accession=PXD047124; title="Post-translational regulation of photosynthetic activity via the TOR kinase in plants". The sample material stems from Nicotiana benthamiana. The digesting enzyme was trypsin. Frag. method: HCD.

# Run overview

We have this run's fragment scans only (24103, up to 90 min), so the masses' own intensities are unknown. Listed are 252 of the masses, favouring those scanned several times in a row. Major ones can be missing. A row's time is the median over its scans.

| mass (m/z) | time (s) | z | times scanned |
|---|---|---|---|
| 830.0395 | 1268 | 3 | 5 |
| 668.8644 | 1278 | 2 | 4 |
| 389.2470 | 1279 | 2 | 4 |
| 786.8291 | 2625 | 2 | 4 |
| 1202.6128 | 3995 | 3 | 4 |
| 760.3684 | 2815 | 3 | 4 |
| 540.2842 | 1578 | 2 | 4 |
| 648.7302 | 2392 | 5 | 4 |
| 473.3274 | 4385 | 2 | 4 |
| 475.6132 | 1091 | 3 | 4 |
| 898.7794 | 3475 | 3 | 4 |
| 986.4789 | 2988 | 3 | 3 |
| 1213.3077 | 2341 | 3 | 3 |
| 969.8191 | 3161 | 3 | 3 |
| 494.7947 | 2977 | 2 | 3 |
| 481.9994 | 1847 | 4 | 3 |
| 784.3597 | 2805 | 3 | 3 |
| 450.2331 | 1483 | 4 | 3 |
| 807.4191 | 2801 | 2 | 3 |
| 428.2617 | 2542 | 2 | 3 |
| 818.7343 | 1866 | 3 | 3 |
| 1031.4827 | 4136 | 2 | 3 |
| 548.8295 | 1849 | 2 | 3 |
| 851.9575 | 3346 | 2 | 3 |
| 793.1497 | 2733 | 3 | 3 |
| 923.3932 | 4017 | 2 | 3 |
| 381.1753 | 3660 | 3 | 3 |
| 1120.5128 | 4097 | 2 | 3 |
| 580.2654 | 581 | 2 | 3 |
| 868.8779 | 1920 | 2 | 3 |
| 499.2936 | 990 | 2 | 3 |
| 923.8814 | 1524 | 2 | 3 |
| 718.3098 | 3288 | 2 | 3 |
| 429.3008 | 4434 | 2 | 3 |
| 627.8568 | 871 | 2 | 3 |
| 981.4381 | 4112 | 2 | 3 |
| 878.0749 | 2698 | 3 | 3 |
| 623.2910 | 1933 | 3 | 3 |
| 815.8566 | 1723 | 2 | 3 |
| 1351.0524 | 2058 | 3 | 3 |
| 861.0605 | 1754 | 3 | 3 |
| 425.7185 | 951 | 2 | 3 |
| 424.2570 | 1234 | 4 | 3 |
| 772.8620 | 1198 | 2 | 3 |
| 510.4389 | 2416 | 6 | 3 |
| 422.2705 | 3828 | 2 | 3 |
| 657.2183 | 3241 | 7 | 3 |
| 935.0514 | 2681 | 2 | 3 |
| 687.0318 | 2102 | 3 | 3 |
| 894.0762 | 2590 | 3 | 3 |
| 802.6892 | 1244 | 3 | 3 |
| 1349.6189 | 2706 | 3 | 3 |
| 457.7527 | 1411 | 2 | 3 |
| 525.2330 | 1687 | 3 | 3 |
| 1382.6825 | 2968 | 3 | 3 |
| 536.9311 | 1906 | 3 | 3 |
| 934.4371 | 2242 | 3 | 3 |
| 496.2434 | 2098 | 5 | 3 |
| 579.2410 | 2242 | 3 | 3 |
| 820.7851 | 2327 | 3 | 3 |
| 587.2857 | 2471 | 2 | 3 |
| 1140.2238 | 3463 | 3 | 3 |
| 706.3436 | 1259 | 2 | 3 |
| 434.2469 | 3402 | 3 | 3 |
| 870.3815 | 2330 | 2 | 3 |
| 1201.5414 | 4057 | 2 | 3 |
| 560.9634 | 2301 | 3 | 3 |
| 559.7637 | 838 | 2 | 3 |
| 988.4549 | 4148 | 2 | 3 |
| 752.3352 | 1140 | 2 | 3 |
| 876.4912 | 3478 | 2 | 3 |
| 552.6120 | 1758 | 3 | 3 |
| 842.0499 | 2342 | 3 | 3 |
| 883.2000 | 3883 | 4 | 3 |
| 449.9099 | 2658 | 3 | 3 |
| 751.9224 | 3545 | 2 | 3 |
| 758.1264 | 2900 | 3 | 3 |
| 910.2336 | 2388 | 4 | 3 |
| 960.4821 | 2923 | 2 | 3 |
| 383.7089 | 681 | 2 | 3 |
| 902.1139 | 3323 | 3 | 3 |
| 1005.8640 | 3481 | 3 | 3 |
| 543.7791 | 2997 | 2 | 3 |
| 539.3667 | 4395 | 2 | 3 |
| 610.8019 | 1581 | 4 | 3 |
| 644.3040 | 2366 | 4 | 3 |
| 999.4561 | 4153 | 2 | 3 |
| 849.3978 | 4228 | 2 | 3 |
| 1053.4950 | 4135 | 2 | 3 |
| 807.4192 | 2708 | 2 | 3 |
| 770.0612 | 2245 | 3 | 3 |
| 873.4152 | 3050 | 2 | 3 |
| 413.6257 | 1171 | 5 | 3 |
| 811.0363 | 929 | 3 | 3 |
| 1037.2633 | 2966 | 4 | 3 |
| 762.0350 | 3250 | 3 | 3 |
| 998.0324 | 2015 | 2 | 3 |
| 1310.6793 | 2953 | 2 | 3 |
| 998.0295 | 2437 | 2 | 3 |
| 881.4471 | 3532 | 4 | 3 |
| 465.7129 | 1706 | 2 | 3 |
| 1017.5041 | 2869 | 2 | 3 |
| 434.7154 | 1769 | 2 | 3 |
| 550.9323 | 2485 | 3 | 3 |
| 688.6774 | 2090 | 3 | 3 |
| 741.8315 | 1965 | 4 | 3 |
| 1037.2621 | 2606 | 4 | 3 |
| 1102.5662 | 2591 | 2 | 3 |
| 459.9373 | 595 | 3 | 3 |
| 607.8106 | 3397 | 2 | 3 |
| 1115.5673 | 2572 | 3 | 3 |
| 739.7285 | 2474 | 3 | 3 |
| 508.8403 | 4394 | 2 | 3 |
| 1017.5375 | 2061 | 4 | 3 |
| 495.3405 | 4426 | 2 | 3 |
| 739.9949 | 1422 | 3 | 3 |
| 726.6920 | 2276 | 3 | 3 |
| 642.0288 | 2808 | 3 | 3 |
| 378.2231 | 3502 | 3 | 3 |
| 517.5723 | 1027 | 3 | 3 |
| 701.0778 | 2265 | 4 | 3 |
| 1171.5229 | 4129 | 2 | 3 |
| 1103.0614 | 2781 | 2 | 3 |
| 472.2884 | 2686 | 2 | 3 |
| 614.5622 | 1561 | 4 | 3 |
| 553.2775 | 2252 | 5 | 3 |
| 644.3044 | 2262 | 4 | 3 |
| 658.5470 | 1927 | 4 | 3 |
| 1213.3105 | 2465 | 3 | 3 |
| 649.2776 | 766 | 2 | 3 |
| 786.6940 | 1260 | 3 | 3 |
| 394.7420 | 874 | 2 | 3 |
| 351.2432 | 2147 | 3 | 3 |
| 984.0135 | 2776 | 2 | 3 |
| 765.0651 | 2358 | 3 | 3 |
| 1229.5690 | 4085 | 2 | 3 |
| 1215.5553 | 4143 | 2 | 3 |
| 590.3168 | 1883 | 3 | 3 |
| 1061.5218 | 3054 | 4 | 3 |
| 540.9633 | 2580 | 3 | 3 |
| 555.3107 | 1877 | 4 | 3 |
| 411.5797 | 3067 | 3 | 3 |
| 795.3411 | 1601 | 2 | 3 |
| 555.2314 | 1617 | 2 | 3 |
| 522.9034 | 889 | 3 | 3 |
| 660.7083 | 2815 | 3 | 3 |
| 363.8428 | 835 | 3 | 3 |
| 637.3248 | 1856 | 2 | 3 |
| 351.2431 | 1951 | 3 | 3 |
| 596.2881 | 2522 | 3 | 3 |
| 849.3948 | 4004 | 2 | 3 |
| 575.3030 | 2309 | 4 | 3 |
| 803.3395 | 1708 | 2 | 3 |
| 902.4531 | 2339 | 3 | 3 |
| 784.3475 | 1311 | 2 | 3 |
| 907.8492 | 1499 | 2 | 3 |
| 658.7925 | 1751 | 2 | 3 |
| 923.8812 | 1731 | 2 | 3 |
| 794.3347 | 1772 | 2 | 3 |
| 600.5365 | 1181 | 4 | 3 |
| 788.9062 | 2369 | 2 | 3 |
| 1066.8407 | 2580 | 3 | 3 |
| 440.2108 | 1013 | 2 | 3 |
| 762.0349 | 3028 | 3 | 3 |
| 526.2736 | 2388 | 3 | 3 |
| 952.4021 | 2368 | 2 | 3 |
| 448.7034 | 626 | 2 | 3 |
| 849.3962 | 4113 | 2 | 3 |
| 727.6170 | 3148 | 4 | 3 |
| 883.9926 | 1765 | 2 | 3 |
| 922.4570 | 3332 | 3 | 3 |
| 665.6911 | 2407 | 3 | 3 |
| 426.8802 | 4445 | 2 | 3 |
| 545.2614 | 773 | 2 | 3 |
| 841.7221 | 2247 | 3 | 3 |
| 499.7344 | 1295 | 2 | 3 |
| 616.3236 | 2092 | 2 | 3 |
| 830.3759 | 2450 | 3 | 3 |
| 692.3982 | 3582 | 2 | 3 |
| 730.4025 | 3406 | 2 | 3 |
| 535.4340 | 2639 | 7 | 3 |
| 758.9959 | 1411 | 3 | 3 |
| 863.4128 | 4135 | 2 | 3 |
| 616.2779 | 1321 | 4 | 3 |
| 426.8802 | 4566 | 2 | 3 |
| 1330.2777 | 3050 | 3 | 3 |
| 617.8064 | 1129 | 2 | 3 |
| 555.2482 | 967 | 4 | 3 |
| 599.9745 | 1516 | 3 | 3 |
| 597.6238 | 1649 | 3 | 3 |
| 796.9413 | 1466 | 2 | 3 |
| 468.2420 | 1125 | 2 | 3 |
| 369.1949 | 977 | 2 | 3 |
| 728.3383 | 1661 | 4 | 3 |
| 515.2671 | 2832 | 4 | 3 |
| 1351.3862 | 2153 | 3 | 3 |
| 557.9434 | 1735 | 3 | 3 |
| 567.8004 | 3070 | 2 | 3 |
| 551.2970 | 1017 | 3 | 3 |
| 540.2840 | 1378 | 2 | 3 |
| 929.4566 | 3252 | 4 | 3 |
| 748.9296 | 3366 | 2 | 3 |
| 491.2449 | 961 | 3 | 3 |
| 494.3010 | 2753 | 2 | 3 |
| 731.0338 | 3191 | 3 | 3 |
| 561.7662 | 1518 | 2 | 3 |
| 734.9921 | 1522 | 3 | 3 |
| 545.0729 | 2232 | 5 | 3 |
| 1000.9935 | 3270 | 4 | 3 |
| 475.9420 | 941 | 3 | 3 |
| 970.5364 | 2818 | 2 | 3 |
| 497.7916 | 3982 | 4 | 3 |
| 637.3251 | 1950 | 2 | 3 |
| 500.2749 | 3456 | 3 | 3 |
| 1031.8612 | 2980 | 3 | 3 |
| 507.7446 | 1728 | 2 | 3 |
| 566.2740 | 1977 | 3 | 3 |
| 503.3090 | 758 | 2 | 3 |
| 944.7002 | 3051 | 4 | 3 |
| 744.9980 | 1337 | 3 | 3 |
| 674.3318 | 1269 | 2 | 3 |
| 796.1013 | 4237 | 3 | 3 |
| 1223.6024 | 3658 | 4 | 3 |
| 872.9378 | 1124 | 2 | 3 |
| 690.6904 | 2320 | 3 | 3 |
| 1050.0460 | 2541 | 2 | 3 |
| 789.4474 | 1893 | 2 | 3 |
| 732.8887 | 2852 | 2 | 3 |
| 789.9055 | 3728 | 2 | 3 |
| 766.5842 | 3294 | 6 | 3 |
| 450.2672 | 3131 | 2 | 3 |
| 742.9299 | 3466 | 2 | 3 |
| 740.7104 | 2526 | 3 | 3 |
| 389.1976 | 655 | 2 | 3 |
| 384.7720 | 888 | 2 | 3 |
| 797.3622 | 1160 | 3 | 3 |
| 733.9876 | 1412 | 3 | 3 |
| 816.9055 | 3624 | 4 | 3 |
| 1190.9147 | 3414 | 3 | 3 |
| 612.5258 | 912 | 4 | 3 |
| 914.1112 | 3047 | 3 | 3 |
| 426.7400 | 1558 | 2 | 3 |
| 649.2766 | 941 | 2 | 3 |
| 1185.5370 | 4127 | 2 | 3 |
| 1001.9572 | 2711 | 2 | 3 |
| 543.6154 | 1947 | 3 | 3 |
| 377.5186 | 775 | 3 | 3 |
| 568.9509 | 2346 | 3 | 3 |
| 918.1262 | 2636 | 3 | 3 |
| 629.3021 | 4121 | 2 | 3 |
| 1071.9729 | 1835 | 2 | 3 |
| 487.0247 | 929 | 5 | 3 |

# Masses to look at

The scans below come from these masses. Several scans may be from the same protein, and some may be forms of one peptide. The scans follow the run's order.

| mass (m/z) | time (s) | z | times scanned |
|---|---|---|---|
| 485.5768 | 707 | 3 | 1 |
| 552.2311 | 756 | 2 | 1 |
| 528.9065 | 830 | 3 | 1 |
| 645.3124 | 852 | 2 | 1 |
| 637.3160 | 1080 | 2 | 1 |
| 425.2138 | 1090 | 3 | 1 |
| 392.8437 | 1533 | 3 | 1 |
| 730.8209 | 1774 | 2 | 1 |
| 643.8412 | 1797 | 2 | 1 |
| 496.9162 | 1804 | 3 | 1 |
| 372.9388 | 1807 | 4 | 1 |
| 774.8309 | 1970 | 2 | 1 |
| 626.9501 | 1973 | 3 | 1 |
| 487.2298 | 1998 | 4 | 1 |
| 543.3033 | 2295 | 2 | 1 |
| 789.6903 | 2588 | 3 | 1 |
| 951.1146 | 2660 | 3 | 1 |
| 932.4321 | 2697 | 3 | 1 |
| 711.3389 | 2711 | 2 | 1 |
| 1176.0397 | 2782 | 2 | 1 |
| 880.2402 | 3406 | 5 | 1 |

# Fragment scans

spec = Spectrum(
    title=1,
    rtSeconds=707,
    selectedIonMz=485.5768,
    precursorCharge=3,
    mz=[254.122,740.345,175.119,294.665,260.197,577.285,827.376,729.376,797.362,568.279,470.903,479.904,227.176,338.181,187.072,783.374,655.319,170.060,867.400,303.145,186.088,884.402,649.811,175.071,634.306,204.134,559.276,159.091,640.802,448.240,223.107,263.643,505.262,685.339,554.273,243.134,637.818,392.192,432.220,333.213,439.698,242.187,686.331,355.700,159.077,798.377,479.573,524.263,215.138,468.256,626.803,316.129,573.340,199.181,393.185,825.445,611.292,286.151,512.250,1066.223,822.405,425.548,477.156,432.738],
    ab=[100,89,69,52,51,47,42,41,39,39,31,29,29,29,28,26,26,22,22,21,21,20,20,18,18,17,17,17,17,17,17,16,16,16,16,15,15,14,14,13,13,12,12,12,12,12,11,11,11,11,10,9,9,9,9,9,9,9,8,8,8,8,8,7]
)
Annotated peaks: 175.119 is y1+ | 432.220 is y3+ | 294.665 is y4++ | 568.279 is y9++ | 554.273 is b4+ | 655.319 is b5+ | 867.400 is b7+ | 512.250 is b8++ | 640.802 is b10++ | 286.151 is y2-H2O+ | 685.339 is y5-H2O+ | 783.374 is y6-NH3+ | 392.192 is y6-NH3++ | 559.276 is y9-H2O++ | 637.818 is y10-NH3++ | 303.145 is b2-NH3+ | 479.573 is prec-H2O+++ | 479.904 is prec-NH3+++
Leading candidate: YRSFTPDRQER
Assignment confidence: high, 99%
Next best: n/a
Protein: Catalase (CAT1, C6FFS2, Nicotiana benthamiana)

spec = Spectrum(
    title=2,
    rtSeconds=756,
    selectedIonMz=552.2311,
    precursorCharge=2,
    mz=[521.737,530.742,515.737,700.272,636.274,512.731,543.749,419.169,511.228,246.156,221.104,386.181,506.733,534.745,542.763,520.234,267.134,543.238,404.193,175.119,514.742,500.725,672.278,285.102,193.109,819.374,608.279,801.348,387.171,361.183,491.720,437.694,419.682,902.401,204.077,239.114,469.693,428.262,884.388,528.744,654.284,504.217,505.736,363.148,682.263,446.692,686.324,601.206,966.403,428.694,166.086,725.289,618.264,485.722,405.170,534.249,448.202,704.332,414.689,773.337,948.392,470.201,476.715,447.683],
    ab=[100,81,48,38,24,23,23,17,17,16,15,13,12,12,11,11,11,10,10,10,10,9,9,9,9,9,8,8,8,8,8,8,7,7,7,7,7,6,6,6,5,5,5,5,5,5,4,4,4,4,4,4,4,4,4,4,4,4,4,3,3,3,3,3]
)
Annotated peaks: 166.086 is y1+ | 267.134 is y2+ | 404.193 is y3+ | 704.332 is y7+ | 966.403 is y9+ | 285.102 is b2+ | 601.206 is b6+ | 700.272 is b7+ | 419.169 is b8++ | 469.693 is b9++ | 386.181 is y3-H2O+ | 686.324 is y7-H2O+ | 801.348 is y8-H2O+ | 902.401 is y9-CH4SO+ | 948.392 is y9-H2O+ | 221.104 is b2-CH4SO+ | 636.274 is b7-CH4SO+ | 682.263 is b7-H2O+ | 773.337 is b8-CH4SO+ | 672.278 is a7+ | 520.234 is prec-CH4SO++
Leading candidate: HM(+15.99)DGSGVHTF
Assignment confidence: high, 99%
Next best: n/a
Protein: Catalase (CAT1, C6FFS2, Nicotiana benthamiana)

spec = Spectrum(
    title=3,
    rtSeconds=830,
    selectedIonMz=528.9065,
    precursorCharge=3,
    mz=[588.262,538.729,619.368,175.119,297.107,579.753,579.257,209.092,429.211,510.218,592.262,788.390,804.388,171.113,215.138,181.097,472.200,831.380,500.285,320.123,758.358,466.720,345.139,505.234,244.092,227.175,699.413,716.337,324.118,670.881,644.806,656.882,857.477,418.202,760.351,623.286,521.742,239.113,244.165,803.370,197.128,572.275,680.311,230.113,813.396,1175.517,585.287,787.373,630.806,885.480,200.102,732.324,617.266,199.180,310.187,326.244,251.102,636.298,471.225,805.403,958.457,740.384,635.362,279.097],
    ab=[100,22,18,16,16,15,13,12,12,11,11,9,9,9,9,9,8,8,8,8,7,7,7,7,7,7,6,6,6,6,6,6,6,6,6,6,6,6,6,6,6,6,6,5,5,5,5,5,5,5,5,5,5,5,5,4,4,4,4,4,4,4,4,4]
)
Annotated peaks: 297.107 is y2+ | 623.286 is b7+ | 760.351 is b8+ | 831.380 is b9+ | 466.720 is b10++ | 1175.517 is b12+ | 588.262 is b12++ | 644.806 is b13++ | 279.097 is y2-H2O+ | 521.742 is b11-H2O++ | 579.257 is b12-H2O++ | 579.753 is b12-NH3++ | 636.298 is b13-NH3++ | 345.139 is int. TQD
Leading candidate: VGGANHSHATQDLYD
Assignment confidence: medium, 80%
Next best: n/a
Protein: Catalase (CAT1, C6FFS2, Nicotiana benthamiana), if the peptide is right

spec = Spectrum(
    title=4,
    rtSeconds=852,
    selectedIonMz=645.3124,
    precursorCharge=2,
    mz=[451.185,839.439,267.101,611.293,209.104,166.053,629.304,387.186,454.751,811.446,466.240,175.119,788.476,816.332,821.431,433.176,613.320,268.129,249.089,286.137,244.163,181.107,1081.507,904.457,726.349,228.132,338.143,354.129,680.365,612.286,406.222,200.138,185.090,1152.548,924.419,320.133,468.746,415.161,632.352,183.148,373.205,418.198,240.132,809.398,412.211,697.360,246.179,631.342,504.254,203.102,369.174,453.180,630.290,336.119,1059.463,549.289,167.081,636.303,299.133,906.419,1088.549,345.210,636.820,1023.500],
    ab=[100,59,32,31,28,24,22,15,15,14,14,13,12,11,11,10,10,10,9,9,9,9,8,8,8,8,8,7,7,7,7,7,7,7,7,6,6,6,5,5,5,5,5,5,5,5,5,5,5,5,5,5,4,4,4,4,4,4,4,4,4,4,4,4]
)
Annotated peaks: 166.053 is y1+ | 267.101 is y2+ | 354.129 is y3+ | 451.185 is y4+ | 1081.507 is y9+ | 1152.548 is y10+ | 209.104 is b2+ | 338.143 is b3+ | 466.240 is b4+ | 629.304 is b5+ | 726.349 is b6+ | 839.439 is b7+ | 468.746 is b8++ | 203.102 is y2-CH4SO+ | 249.089 is y2-H2O+ | 336.119 is y3-H2O+ | 387.186 is y4-CH4SO+ | 433.176 is y4-H2O+ | 320.133 is b3-H2O+ | 611.293 is b5-H2O+ | 612.286 is b5-NH3+ | 821.431 is b7-H2O+ | 181.107 is a2+ | 811.446 is a7+ | 636.303 is prec-H2O++ | 167.081 is int. PS-H2O | 185.090 is int. PS | 268.129 is int. PST-H2O | 286.137 is int. PST
Leading candidate: HAEKYPIPSTM(+15.99)
Assignment confidence: high, 99%
Next best: n/a
Protein: Catalase (CAT1, C6FFS2, Nicotiana benthamiana)

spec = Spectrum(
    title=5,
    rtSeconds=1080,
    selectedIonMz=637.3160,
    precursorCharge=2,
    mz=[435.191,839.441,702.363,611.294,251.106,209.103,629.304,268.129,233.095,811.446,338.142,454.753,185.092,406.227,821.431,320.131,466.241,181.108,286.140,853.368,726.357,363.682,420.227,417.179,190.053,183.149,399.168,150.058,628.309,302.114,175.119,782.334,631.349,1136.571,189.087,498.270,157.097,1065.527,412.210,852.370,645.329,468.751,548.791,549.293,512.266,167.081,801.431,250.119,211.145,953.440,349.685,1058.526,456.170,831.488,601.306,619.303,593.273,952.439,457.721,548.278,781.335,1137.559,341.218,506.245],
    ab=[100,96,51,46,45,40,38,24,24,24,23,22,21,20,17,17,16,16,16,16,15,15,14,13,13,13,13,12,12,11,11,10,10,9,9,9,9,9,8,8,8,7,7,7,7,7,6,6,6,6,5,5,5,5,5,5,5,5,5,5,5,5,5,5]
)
Relative to scan 4, this peptide measures about 15.99 Da lighter. The peaks in common include that scan's b2+, b3+, b4+, b5+, b6+, b7+ and b8++. Moved by the same mass: scan 4's y1+ to 150.058, y2+ to 251.106, y4+ to 435.191, y9+ to 1065.527, y10+ to 1136.571.
Annotated peaks: 150.058 is y1+ | 251.106 is y2+ | 435.191 is y4+ | 548.278 is y5+ | 645.329 is y6+ | 1065.527 is y9+ | 1136.571 is y10+ | 209.103 is b2+ | 338.142 is b3+ | 466.241 is b4+ | 629.304 is b5+ | 726.357 is b6+ | 363.682 is b6++ | 839.441 is b7+ | 420.227 is b7++ | 468.751 is b8++ | 512.266 is b9++ | 233.095 is y2-H2O+ | 417.179 is y4-H2O+ | 320.131 is b3-H2O+ | 611.294 is b5-H2O+ | 821.431 is b7-H2O+ | 181.108 is a2+ | 601.306 is a5+ | 811.446 is a7+ | 628.309 is prec-H2O++ | 157.097 is int. PS-CO | 167.081 is int. PS-H2O | 183.149 is int. PI-CO | 185.092 is int. PS | 189.087 is int. ST | 211.145 is int. PI | 268.129 is int. PST-H2O | 286.140 is int. PST
Leading candidate: HAEKYPIPSTM
Assignment confidence: high, 99%
Next best: n/a
Protein: Catalase (CAT1, C6FFS2, Nicotiana benthamiana)

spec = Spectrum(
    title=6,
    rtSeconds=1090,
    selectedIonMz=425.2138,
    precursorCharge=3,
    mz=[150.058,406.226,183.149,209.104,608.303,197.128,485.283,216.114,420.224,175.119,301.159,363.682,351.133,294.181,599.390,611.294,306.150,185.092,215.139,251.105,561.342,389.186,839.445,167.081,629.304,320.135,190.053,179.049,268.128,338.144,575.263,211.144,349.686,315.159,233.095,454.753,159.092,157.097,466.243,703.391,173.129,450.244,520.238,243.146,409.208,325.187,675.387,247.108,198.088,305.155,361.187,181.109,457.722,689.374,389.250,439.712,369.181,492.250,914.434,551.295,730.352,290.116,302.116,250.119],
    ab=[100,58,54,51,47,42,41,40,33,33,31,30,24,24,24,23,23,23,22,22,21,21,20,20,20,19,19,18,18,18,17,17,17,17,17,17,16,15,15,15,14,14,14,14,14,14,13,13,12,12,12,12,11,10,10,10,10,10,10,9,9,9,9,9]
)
The same neutral mass as scan 5, at another charge and at about the same time. Shared peaks include scan 5's b3+, b4+, b5+, b6++, b7+, b7++, y1+ and y2+.
Annotated peaks: 150.058 is y1+ | 251.105 is y2+ | 209.104 is b2+ | 338.144 is b3+ | 466.243 is b4+ | 629.304 is b5+ | 315.159 is b5++ | 363.682 is b6++ | 839.445 is b7+ | 420.224 is b7++ | 233.095 is y2-H2O+ | 320.135 is b3-H2O+ | 611.294 is b5-H2O+ | 306.150 is b5-H2O++ | 181.109 is a2+
Leading candidate: HAEKYPIPSTM
Assignment confidence: high, 99%
Next best: n/a
Protein: Catalase (CAT1, C6FFS2, Nicotiana benthamiana)

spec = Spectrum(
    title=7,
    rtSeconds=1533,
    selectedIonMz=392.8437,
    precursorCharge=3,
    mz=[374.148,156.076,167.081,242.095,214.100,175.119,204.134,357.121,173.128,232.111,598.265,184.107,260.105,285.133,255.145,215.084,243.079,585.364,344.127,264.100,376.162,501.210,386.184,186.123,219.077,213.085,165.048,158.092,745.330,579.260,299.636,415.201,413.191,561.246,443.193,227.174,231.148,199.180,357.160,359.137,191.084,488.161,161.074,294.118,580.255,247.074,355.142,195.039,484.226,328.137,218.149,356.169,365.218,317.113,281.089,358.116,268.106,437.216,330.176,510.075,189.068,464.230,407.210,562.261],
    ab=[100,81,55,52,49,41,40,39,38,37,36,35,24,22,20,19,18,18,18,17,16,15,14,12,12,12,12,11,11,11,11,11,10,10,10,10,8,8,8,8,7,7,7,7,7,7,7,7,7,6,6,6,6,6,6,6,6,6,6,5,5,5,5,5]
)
Annotated peaks: 156.076 is y1+ | 255.145 is y2+ | 386.184 is y3+ | 501.210 is y4+ | 598.265 is y5+ | 299.636 is y5++ | 745.330 is y6+ | 437.216 is y7++ | 579.260 is b5+ | 580.255 is y5-H2O+ | 561.246 is b5-H2O+
Leading candidate: DGMKFPDMVH
Assignment confidence: high, 99%
Next best: n/a
Protein: Catalase (CAT1, C6FFS2, Nicotiana benthamiana)

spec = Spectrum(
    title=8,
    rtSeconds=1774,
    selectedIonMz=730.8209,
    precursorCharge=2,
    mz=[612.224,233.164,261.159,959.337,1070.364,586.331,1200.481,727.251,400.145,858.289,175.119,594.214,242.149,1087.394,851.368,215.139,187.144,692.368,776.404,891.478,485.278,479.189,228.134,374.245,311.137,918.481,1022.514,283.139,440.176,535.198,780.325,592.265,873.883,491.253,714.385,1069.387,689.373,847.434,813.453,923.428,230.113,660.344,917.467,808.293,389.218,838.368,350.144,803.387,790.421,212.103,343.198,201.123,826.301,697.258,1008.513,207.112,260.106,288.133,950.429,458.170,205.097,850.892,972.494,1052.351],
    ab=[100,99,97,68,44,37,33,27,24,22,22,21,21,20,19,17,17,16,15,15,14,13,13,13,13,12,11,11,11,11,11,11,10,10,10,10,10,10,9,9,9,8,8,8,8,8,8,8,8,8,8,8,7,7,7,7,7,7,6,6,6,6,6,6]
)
Annotated peaks: 400.145 is y3+ | 612.224 is y5+ | 727.251 is y6+ | 858.289 is y7+ | 959.337 is y8+ | 1087.394 is y9+ | 1200.481 is y10+ | 261.159 is b2+ | 374.245 is b3+ | 594.214 is y5-H2O+ | 1069.387 is y9-H2O+ | 1070.364 is y9-NH3+ | 535.198 is y9-H2O++ | 485.278 is b4-NH3+ | 233.164 is a2+ | 212.103 is int. QT-H2O | 230.113 is int. QT | 242.149 is int. IQ | 343.198 is int. IQT | 350.144 is int. PDH | 389.218 is int. FIQ | 479.189 is int. PDHE
Leading candidate: LFIQTMDPDHED
Assignment confidence: high, 99%
Next best: n/a
Protein: Catalase (CAT1, C6FFS2, Nicotiana benthamiana)

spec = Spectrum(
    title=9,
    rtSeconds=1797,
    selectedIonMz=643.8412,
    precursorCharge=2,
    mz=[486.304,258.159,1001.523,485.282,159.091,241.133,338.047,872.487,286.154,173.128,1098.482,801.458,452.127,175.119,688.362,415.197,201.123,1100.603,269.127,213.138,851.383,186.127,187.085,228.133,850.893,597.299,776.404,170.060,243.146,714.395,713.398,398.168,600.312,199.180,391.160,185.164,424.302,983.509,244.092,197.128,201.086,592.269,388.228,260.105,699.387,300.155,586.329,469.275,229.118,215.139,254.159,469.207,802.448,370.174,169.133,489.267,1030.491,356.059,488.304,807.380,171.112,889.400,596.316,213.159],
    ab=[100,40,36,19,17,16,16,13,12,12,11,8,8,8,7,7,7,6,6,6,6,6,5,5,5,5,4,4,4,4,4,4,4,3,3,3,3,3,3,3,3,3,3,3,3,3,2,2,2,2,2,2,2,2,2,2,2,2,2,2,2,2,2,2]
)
Annotated peaks: 486.304 is y4+ | 688.362 is y6+ | 801.458 is y7+ | 872.487 is y8+ | 1001.523 is y9+ | 1100.603 is y10+ | 286.154 is b2+ | 415.197 is b3+ | 215.139 is y2-H2O+ | 469.275 is y4-NH3+ | 983.509 is y9-H2O+ | 258.159 is a2+ | 173.128 is int. LS-CO | 201.086 is int. EA | 201.123 is int. LS | 229.118 is int. VE | 254.159 is int. PR | 300.155 is int. VEA | 159.091 is Imm-W
Leading candidate: WVEALSDPRIT
Assignment confidence: high, 99%
Next best: n/a
Protein: Catalase (CAT1, C6FFS2, Nicotiana benthamiana)

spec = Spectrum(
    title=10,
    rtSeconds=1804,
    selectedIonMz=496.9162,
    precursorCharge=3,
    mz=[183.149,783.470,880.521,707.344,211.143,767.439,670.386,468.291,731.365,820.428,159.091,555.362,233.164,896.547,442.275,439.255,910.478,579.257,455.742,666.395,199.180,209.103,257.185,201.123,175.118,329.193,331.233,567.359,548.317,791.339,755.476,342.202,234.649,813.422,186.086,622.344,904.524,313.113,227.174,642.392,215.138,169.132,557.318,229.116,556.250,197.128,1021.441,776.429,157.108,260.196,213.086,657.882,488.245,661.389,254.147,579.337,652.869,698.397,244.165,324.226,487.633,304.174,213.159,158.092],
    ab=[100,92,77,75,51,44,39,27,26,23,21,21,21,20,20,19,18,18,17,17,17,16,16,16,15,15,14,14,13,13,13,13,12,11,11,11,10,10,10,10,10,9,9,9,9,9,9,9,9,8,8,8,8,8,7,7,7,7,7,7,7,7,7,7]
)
Relative to scan 7, this peptide measures about 312.22 Da heavier. The peaks in common include that scan's b5+. Shifted by that mass: scan 7's y1+ to 468.291 (y4+ here), y2+ to 567.359 (y5+ here), y3+ to 698.397 (y6+ here), y4+ to 813.422 (y7+ here), y5+ to 910.478 (y8+ here).
Annotated peaks: 260.196 is y2+ | 331.233 is y3+ | 468.291 is y4+ | 234.649 is y4++ | 567.359 is y5+ | 698.397 is y6+ | 813.422 is y7+ | 910.478 is y8+ | 455.742 is y8++ | 579.257 is b5+ | 791.339 is b7+ | 1021.441 is b9+
Leading candidate: DGMKFPDMVHALK
Assignment confidence: fairly high, 90%
Next best: n/a
Protein: Catalase (CAT1, C6FFS2, Nicotiana benthamiana)

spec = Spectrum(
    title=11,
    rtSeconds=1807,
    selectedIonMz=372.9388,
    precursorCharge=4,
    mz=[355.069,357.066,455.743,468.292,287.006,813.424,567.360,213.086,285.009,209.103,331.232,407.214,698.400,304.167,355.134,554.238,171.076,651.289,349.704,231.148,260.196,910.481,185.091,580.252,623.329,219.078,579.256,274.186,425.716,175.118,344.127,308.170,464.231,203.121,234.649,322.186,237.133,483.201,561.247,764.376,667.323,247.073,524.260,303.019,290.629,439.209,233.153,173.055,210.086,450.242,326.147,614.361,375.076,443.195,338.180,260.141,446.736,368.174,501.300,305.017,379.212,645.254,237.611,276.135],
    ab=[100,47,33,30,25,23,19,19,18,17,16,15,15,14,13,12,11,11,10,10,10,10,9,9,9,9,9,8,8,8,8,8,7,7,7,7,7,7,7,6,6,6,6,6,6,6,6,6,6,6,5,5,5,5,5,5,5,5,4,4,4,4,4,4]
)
Same neutral mass as scan 10, at another charge and at about the same time. Recurring here: scan 10's y3+, y4+, y4++, y5+, y6+, y7+, y8+ and y8++.
Annotated peaks: 260.196 is y2+ | 331.232 is y3+ | 468.292 is y4+ | 234.649 is y4++ | 567.360 is y5+ | 698.400 is y6+ | 349.704 is y6++ | 813.424 is y7+ | 407.214 is y7++ | 910.481 is y8+ | 455.743 is y8++ | 304.167 is y8+++ | 173.055 is b2+ | 579.256 is b5+ | 446.736 is y8-H2O++ | 561.247 is b5-H2O+ | 308.170 is int. VHA | 322.186 is int. HAL | 344.127 is int. PDM | 368.174 is int. MVH | 439.209 is int. MVHA | 443.195 is int. PDMV | 464.231 is int. GMKF | 483.201 is int. DMVH | 580.252 is int. PDMVH | 651.289 is int. PDMVHA
Leading candidate: DGMKFPDMVHALK
Assignment confidence: high, 99%
Next best: n/a
Protein: Catalase (CAT1, C6FFS2, Nicotiana benthamiana)

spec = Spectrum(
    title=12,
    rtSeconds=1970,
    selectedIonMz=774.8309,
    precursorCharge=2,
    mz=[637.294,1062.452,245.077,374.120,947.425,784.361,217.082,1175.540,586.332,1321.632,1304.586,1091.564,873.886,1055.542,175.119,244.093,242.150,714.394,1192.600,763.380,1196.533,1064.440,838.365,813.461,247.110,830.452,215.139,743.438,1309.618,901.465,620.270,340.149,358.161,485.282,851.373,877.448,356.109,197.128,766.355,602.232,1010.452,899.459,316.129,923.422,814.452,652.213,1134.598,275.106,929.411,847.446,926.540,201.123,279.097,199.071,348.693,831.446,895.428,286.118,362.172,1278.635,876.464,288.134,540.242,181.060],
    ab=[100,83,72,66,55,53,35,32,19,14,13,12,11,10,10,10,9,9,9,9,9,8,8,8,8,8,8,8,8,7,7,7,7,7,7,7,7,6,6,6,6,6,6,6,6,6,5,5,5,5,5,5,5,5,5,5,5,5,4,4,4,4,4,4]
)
Annotated peaks: 540.242 is y4+ | 637.294 is y5+ | 784.361 is y6+ | 947.425 is y7+ | 1062.452 is y8+ | 1175.540 is y9+ | 1304.586 is y10+ | 245.077 is b2+ | 374.120 is b3+ | 602.232 is b5+ | 279.097 is y2-H2O+ | 620.270 is y5-NH3+ | 766.355 is y6-H2O+ | 929.411 is y7-H2O+ | 356.109 is b3-H2O+ | 217.082 is a2+ | 340.149 is int. EID-H2O | 358.161 is int. EID
Leading candidate: DEEIDYFPSRYD
Assignment confidence: high, 99%
Next best: n/a
Protein: Catalase (CAT1, C6FFS2, Nicotiana benthamiana)

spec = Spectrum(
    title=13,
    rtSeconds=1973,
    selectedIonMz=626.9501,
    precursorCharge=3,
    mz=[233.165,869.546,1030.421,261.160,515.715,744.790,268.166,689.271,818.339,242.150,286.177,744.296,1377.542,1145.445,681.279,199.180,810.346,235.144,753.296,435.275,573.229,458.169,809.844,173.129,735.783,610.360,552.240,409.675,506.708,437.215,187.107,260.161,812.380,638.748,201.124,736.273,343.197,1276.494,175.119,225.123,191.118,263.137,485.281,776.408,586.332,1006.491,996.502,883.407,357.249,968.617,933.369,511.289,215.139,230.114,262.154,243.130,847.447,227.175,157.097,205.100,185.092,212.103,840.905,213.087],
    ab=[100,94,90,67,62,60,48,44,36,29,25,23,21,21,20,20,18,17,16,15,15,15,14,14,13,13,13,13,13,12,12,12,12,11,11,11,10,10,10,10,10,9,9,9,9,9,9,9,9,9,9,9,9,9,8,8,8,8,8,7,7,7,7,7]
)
Against scan 8, this peptide measures about 418.20 Da heavier. The peaks in common include that scan's b2+. Shifted by that mass: that scan's y3+ to 818.339 (y6+ here), y5+ to 1030.421 (y8+ here), y6+ to 1145.445 (y9+ here), y7+ to 1276.494 (y10+ here), y8+ to 1377.542 (y11+ here).
Annotated peaks: 437.215 is y3+ | 552.240 is y4+ | 681.279 is y5+ | 818.339 is y6+ | 409.675 is y6++ | 933.369 is y7+ | 1030.421 is y8+ | 515.715 is y8++ | 1145.445 is y9+ | 573.229 is y9++ | 1276.494 is y10+ | 638.748 is y10++ | 1377.542 is y11+ | 689.271 is y11++ | 753.296 is y12++ | 809.844 is y13++ | 261.160 is b2+ | 506.708 is y8-H2O++ | 744.296 is y12-H2O++ | 744.790 is y12-NH3++ | 485.281 is b4-NH3+ | 233.165 is a2+ | 185.092 is int. DP-CO | 212.103 is int. QT-H2O | 213.087 is int. DP | 230.114 is int. QT | 242.150 is int. IQ | 343.197 is int. IQT | 810.346 is y13++ isotope
Leading candidate: LFIQTMDPDHEDRFD
Assignment confidence: high, 99%
Next best: n/a
Protein: Catalase (CAT1, C6FFS2, Nicotiana benthamiana)

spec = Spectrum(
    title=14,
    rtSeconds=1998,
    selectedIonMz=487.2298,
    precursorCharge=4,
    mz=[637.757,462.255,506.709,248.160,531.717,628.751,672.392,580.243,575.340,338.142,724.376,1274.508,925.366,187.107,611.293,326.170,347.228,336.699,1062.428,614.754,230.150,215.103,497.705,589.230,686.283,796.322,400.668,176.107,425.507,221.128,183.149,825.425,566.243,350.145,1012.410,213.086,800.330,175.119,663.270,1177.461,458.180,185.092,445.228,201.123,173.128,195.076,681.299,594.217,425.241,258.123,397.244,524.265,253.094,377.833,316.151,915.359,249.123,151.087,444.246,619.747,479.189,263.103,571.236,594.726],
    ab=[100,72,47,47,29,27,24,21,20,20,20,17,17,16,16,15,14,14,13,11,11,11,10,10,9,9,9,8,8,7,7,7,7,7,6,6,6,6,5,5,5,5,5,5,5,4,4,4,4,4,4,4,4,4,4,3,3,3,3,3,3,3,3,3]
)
Annotated peaks: 248.160 is y2+ | 347.228 is y3+ | 462.255 is y4+ | 575.340 is y5+ | 672.392 is y6+ | 336.699 is y6++ | 213.086 is b2+ | 350.145 is b3+ | 479.189 is b4+ | 594.217 is b5+ | 1012.410 is b8+ | 506.709 is b8++ | 338.142 is b8+++ | 580.243 is b9++ | 1274.508 is b10+ | 637.757 is b10++ | 425.507 is b10+++ | 686.283 is b11++ | 230.150 is y2-H2O+ | 444.246 is y4-H2O+ | 445.228 is y4-NH3+ | 195.076 is b2-H2O+ | 497.705 is b8-H2O++ | 571.236 is b9-H2O++ | 628.751 is b10-H2O++ | 185.092 is a2+ | 173.128 is int. VT-CO | 187.107 is int. DV-CO | 201.123 is int. VT | 215.103 is int. DV | 253.094 is int. DH | 263.103 is int. FD | 316.151 is int. DVT | 326.170 is int. DPL | 425.241 is int. PLDV
Leading candidate: PDHEDRFDFDPLDVTK
Assignment confidence: high, 99%
Next best: n/a
Protein: Catalase (CAT1, C6FFS2, Nicotiana benthamiana)

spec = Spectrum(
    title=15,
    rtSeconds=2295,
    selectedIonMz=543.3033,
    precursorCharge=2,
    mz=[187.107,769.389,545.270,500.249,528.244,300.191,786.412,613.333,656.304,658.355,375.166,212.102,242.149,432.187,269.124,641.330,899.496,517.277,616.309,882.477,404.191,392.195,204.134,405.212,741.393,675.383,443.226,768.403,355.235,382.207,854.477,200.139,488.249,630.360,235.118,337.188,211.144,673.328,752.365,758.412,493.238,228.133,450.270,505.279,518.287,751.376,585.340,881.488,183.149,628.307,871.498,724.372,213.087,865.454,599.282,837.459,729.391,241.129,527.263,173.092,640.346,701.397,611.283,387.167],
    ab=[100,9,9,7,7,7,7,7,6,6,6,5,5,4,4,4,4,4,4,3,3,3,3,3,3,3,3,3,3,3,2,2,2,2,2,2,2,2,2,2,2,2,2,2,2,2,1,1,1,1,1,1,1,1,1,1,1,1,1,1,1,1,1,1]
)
Annotated peaks: 187.107 is y2+ | 300.191 is y3+ | 382.207 is b4+ | 545.270 is b5+ | 658.355 is b6+ | 786.412 is b7+ | 899.496 is b8+ | 527.263 is b5-H2O+ | 528.244 is b5-NH3+ | 640.346 is b6-H2O+ | 641.330 is b6-NH3+ | 768.403 is b7-H2O+ | 769.389 is b7-NH3+ | 881.488 is b8-H2O+ | 882.477 is b8-NH3+ | 517.277 is a5+ | 630.360 is a6+ | 758.412 is a7+ | 871.498 is a8+ | 183.149 is int. LP-CO | 211.144 is int. LP | 212.102 is int. PN | 242.149 is int. LQ | 269.124 is int. GPN | 355.235 is int. LQL | 375.166 is int. PNY | 405.212 is int. YLQ | 432.187 is int. GPNY | 488.249 is int. PNYL | 616.309 is int. PNYLQ | 729.391 is int. PNYLQL
Leading candidate: LGPNYLQLPA
Assignment confidence: high, 99%
Next best: n/a
Protein: Catalase (CAT1, C6FFS2, Nicotiana benthamiana)

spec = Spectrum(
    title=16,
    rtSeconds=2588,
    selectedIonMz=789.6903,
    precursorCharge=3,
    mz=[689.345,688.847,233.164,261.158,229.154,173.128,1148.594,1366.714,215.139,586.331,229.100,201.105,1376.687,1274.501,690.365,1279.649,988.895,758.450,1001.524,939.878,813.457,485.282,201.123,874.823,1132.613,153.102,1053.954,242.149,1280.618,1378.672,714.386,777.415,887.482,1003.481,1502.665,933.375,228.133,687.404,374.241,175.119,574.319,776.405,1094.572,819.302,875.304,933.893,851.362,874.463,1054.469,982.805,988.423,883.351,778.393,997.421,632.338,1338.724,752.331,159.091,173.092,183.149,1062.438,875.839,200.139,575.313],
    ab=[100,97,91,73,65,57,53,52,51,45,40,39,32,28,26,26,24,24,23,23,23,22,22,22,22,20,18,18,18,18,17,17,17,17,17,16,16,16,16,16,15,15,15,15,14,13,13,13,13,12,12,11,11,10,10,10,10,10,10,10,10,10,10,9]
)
Relative to scan 13, this peptide measures about 488.22 Da heavier. The peaks in common include scan 13's b2+. Moved by the same mass, divided by the ion's charge: that scan's y11++ to 933.375 (y15++ here), y12++ to 997.421 (y16++ here), y13++ to 1053.954 (y17++ here).
Annotated peaks: 229.154 is y2+ | 1502.665 is y12+ | 933.375 is y15++ | 997.421 is y16++ | 1053.954 is y17++ | 261.158 is b2+ | 374.241 is b3+ | 988.423 is y16-H2O++ | 988.895 is y16-NH3++ | 485.282 is b4-NH3+ | 586.331 is b5-NH3+ | 233.164 is a2+
Leading candidate: LFIQTM(+15.99)DPDHEDRFDFDPL
Assignment confidence: medium, 65%
Next best: n/a
Protein: Catalase (CAT1, C6FFS2, Nicotiana benthamiana), if the peptide is right

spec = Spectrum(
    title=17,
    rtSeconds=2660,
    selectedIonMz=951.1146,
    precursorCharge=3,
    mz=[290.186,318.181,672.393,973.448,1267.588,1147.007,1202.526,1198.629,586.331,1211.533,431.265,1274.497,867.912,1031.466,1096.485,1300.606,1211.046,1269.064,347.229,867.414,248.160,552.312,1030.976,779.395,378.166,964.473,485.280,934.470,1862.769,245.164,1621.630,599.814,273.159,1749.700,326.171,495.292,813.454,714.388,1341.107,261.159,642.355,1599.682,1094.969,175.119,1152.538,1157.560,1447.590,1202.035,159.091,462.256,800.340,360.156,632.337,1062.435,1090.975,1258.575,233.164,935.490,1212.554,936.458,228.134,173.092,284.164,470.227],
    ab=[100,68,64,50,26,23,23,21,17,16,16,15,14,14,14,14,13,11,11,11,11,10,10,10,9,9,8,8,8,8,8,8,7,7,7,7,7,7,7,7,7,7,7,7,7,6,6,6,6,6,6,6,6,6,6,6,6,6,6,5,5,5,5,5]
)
Compared with scan 14, this peptide measures about 905.43 Da heavier. Recurring here: that scan's y2+, y3+, y4+ and y6+.
Annotated peaks: 248.160 is y2+ | 347.229 is y3+ | 462.256 is y4+ | 672.393 is y6+ | 867.414 is y14++ | 973.448 is y16++ | 1096.485 is y18++ | 1147.007 is y19++ | 1211.046 is y20++ | 1267.588 is y21++ | 1341.107 is y22++ | 318.181 is b2+ | 431.265 is b3+ | 1202.035 is y20-H2O++ | 1202.526 is y20-NH3++ | 1258.575 is y21-H2O++ | 642.355 is b5-H2O+ | 290.186 is a2+ | 233.164 is int. FI-CO | 261.159 is int. FI | 326.171 is int. DPL | 360.156 is int. FDP | 867.912 is y14++ isotope
Leading candidate: (+57.02)-LFIQTMDPDHEDRFDFDPLDVTK
Assignment confidence: fairly high, 85%
Next best: n/a
Protein: Catalase (CAT1, C6FFS2, Nicotiana benthamiana)

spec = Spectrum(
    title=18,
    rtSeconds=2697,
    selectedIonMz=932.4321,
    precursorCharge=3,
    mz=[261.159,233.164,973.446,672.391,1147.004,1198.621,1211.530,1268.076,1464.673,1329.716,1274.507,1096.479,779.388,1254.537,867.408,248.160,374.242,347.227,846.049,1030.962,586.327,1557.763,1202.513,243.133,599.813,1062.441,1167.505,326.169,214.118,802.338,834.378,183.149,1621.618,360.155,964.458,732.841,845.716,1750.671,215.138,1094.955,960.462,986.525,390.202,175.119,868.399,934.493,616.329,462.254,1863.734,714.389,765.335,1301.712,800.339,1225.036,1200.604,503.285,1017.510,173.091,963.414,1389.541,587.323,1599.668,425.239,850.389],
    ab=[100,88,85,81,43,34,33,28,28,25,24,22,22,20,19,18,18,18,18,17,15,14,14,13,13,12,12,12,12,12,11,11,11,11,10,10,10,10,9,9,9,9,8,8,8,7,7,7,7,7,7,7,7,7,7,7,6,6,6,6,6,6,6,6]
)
Against scan 17, this peptide measures about 56.05 Da lighter. Recurring here: that scan's y2+, y3+, y4+, y6+, y14++, y16++, y18++ and y19++.
Annotated peaks: 248.160 is y2+ | 347.227 is y3+ | 462.254 is y4+ | 672.391 is y6+ | 934.493 is y8+ | 867.408 is y14++ | 973.446 is y16++ | 1030.962 is y17++ | 1096.479 is y18++ | 1147.004 is y19++ | 1211.530 is y20++ | 1268.076 is y21++ | 845.716 is y21+++ | 261.159 is b2+ | 374.242 is b3+ | 503.285 is b4+ | 1225.036 is b20++ | 1202.513 is y20-H2O++ | 586.327 is b5-H2O+ | 233.164 is a2+ | 215.138 is int. IQ(+0.98)-CO | 243.133 is int. IQ(+0.98) | 326.169 is int. DPL | 360.155 is int. FDP | 390.202 is int. FIQ(+0.98) | 425.239 is int. PLDV | 846.049 is y21+++ isotope
Leading candidate: LFIQ(+0.98)TMDPDHEDRFDFDPLDVTK
Assignment confidence: high, 99%
Next best: n/a
Protein: Catalase (CAT1, C6FFS2, Nicotiana benthamiana)

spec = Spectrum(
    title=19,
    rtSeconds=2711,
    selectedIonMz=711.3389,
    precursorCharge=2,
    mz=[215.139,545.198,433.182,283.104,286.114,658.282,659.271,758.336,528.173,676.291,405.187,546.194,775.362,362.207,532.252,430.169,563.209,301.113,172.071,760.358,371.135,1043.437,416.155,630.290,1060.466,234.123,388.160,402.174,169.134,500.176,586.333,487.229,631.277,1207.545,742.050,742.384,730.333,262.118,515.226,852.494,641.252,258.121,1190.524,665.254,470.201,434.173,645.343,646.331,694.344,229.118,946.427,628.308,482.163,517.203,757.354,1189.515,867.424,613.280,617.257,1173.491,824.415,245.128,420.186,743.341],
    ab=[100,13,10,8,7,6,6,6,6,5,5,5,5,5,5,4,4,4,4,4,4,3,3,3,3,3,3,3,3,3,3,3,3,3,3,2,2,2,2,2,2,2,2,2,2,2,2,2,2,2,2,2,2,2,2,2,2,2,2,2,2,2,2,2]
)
Annotated peaks: 215.139 is y2+ | 362.207 is y3+ | 301.113 is b3+ | 563.209 is b5+ | 676.291 is b6+ | 775.362 is b7+ | 946.427 is b9+ | 1060.466 is b10+ | 1207.545 is b11+ | 630.290 is y6-NH3+ | 283.104 is b3-H2O+ | 430.169 is b4-H2O+ | 545.198 is b5-H2O+ | 658.282 is b6-H2O+ | 659.271 is b6-NH3+ | 757.354 is b7-H2O+ | 758.336 is b7-NH3+ | 1043.437 is b10-NH3+ | 1189.515 is b11-H2O+ | 172.071 is int. GN | 229.118 is int. DL | 234.123 is int. NF-CO | 245.128 is int. FP | 262.118 is int. NF | 286.114 is int. GNN | 433.182 is int. GNNF | 1190.524 is b11-H2O+ isotope
Leading candidate: EGNFDLVGNNFPV
Assignment confidence: high, 99%
Next best: n/a
Protein: Catalase (CAT1, C6FFS2, Nicotiana benthamiana)

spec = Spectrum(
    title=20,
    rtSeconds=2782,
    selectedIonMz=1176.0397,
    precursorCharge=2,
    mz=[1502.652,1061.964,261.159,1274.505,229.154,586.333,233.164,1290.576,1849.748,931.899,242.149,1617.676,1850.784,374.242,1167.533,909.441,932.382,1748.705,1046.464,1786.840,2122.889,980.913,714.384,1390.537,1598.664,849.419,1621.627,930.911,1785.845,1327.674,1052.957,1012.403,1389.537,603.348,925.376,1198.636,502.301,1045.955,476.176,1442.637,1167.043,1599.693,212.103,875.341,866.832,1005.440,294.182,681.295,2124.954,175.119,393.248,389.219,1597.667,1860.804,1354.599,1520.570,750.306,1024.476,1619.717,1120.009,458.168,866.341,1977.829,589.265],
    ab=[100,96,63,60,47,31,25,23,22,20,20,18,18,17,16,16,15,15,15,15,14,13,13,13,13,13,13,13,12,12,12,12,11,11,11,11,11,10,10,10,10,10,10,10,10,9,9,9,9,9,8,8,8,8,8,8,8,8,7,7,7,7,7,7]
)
Against scan 13, this peptide measures about 472.24 Da heavier. Recurring here: scan 13's b2+. Shifted by that mass: that scan's y3+ to 909.441 (y7+ here), y4+ to 1024.476 (y8+ here), y6+ to 1290.576 (y10+ here), y8+ to 1502.652 (y12+ here), y9+ to 1617.676 (y13+ here).
Annotated peaks: 229.154 is y2+ | 909.441 is y7+ | 1024.476 is y8+ | 1290.576 is y10+ | 1502.652 is y12+ | 1617.676 is y13+ | 1748.705 is y14+ | 1849.748 is y15+ | 925.376 is y15++ | 1977.829 is y16+ | 1045.955 is y17++ | 261.159 is b2+ | 374.242 is b3+ | 502.301 is b4+ | 603.348 is b5+ | 849.419 is b7+ | 1442.637 is b12+ | 1860.804 is b15+ | 930.911 is b15++ | 2122.889 is b17+ | 1061.964 is b17++ | 1599.693 is y13-H2O+ | 866.341 is y14-NH3++ | 980.913 is y16-NH3++ | 586.333 is b5-NH3+ | 1052.957 is b17-H2O++ | 233.164 is a2+ | 1167.043 is prec-H2O++ | 1167.533 is prec-NH3++ | 242.149 is int. IQ | 389.219 is int. FIQ | 476.176 is int. QTMD | 1046.464 is y17++ isotope
Leading candidate: LFIQTMDPDHEDRFDFDPL
Assignment confidence: high, 99%
Next best: n/a
Protein: Catalase (CAT1, C6FFS2, Nicotiana benthamiana)

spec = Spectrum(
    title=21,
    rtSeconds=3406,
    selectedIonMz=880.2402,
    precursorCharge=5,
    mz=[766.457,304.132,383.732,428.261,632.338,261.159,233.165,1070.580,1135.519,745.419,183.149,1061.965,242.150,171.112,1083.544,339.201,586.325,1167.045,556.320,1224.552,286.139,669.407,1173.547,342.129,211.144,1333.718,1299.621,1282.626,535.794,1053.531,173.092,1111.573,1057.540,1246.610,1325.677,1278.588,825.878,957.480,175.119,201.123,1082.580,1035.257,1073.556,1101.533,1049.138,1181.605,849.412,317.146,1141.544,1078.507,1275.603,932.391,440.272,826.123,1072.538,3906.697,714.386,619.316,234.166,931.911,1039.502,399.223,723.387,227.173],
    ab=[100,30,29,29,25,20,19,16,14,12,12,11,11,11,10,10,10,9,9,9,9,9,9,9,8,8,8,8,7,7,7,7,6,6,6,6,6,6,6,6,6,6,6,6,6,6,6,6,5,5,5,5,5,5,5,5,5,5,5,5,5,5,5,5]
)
Annotated peaks: 175.119 is y1+ | 428.261 is y4+ | 556.320 is y5+ | 669.407 is y6+ | 766.457 is y7+ | 383.732 is y7++ | 440.272 is y8++ | 261.159 is b2+ | 849.412 is b7+ | 1061.965 is b17++ | 1224.552 is b20++ | 1135.519 is b28+++ | 586.325 is b5-NH3+ | 233.165 is a2+ | 183.149 is int. PL-CO | 201.123 is int. VT | 211.144 is int. PL | 242.150 is int. IQ | 339.201 is int. PLQ | 342.129 is int. PED | 234.166 is a2+ isotope
Leading candidate: LFIQTMDPDHEDRFDFDPLDVTKTWPEDILPLQPVGR via the M+1 peak
Assignment confidence: fairly high, 90%
Next best: n/a
Protein: Catalase (CAT1, C6FFS2, Nicotiana benthamiana)

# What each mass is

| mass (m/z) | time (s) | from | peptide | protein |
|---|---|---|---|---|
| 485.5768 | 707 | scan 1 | YRSFTPDRQER | CAT1 |
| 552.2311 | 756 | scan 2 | HM(+15.99)DGSGVHTF | CAT1 |
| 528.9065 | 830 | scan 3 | VGGANHSHATQDLYD (uncertain) | CAT1, if the peptide is right |
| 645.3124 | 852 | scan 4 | HAEKYPIPSTM(+15.99) | CAT1 |
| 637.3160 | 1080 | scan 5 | HAEKYPIPSTM | CAT1 |
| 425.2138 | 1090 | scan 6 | HAEKYPIPSTM | CAT1 |
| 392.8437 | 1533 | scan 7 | DGMKFPDMVH | CAT1 |
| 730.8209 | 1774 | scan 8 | LFIQTMDPDHED | CAT1 |
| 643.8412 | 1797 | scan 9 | WVEALSDPRIT | CAT1 |
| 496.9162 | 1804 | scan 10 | DGMKFPDMVHALK | CAT1 |
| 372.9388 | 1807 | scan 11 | DGMKFPDMVHALK | CAT1 |
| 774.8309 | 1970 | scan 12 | DEEIDYFPSRYD | CAT1 |
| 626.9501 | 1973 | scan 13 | LFIQTMDPDHEDRFD | CAT1 |
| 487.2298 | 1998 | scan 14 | PDHEDRFDFDPLDVTK | CAT1 |
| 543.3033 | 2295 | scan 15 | LGPNYLQLPA | CAT1 |
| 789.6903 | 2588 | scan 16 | LFIQTM(+15.99)DPDHEDRFDFDPL (uncertain) | CAT1, if the peptide is right |
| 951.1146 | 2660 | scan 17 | (+57.02)-LFIQTMDPDHEDRFDFDPLDVTK | CAT1 |
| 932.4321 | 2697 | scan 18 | LFIQ(+0.98)TMDPDHEDRFDFDPLDVTK | CAT1 |
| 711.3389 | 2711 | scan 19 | EGNFDLVGNNFPV | CAT1 |
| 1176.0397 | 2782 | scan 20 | LFIQTMDPDHEDRFDFDPL | CAT1 |
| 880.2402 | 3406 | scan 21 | LFIQTMDPDHEDRFDFDPLDVTKTWPEDILPLQPVGR via the M+1 peak | CAT1 |

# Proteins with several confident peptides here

- Scans 1, 2, 4, 5, 6, 7, 8, 9, 10, 11, 12, 13, 14, 15, 17, 18, 19, 20 and 21: 15 peptides of Catalase (CAT1, C6FFS2, Nicotiana benthamiana). These scans cover residues 130-142, 147-159, 201-210, 269-305, 356-365, 387-398, 402-412, 435-445 and 450-460 of its 492 residues. Scans 3 and 16 may belong here too.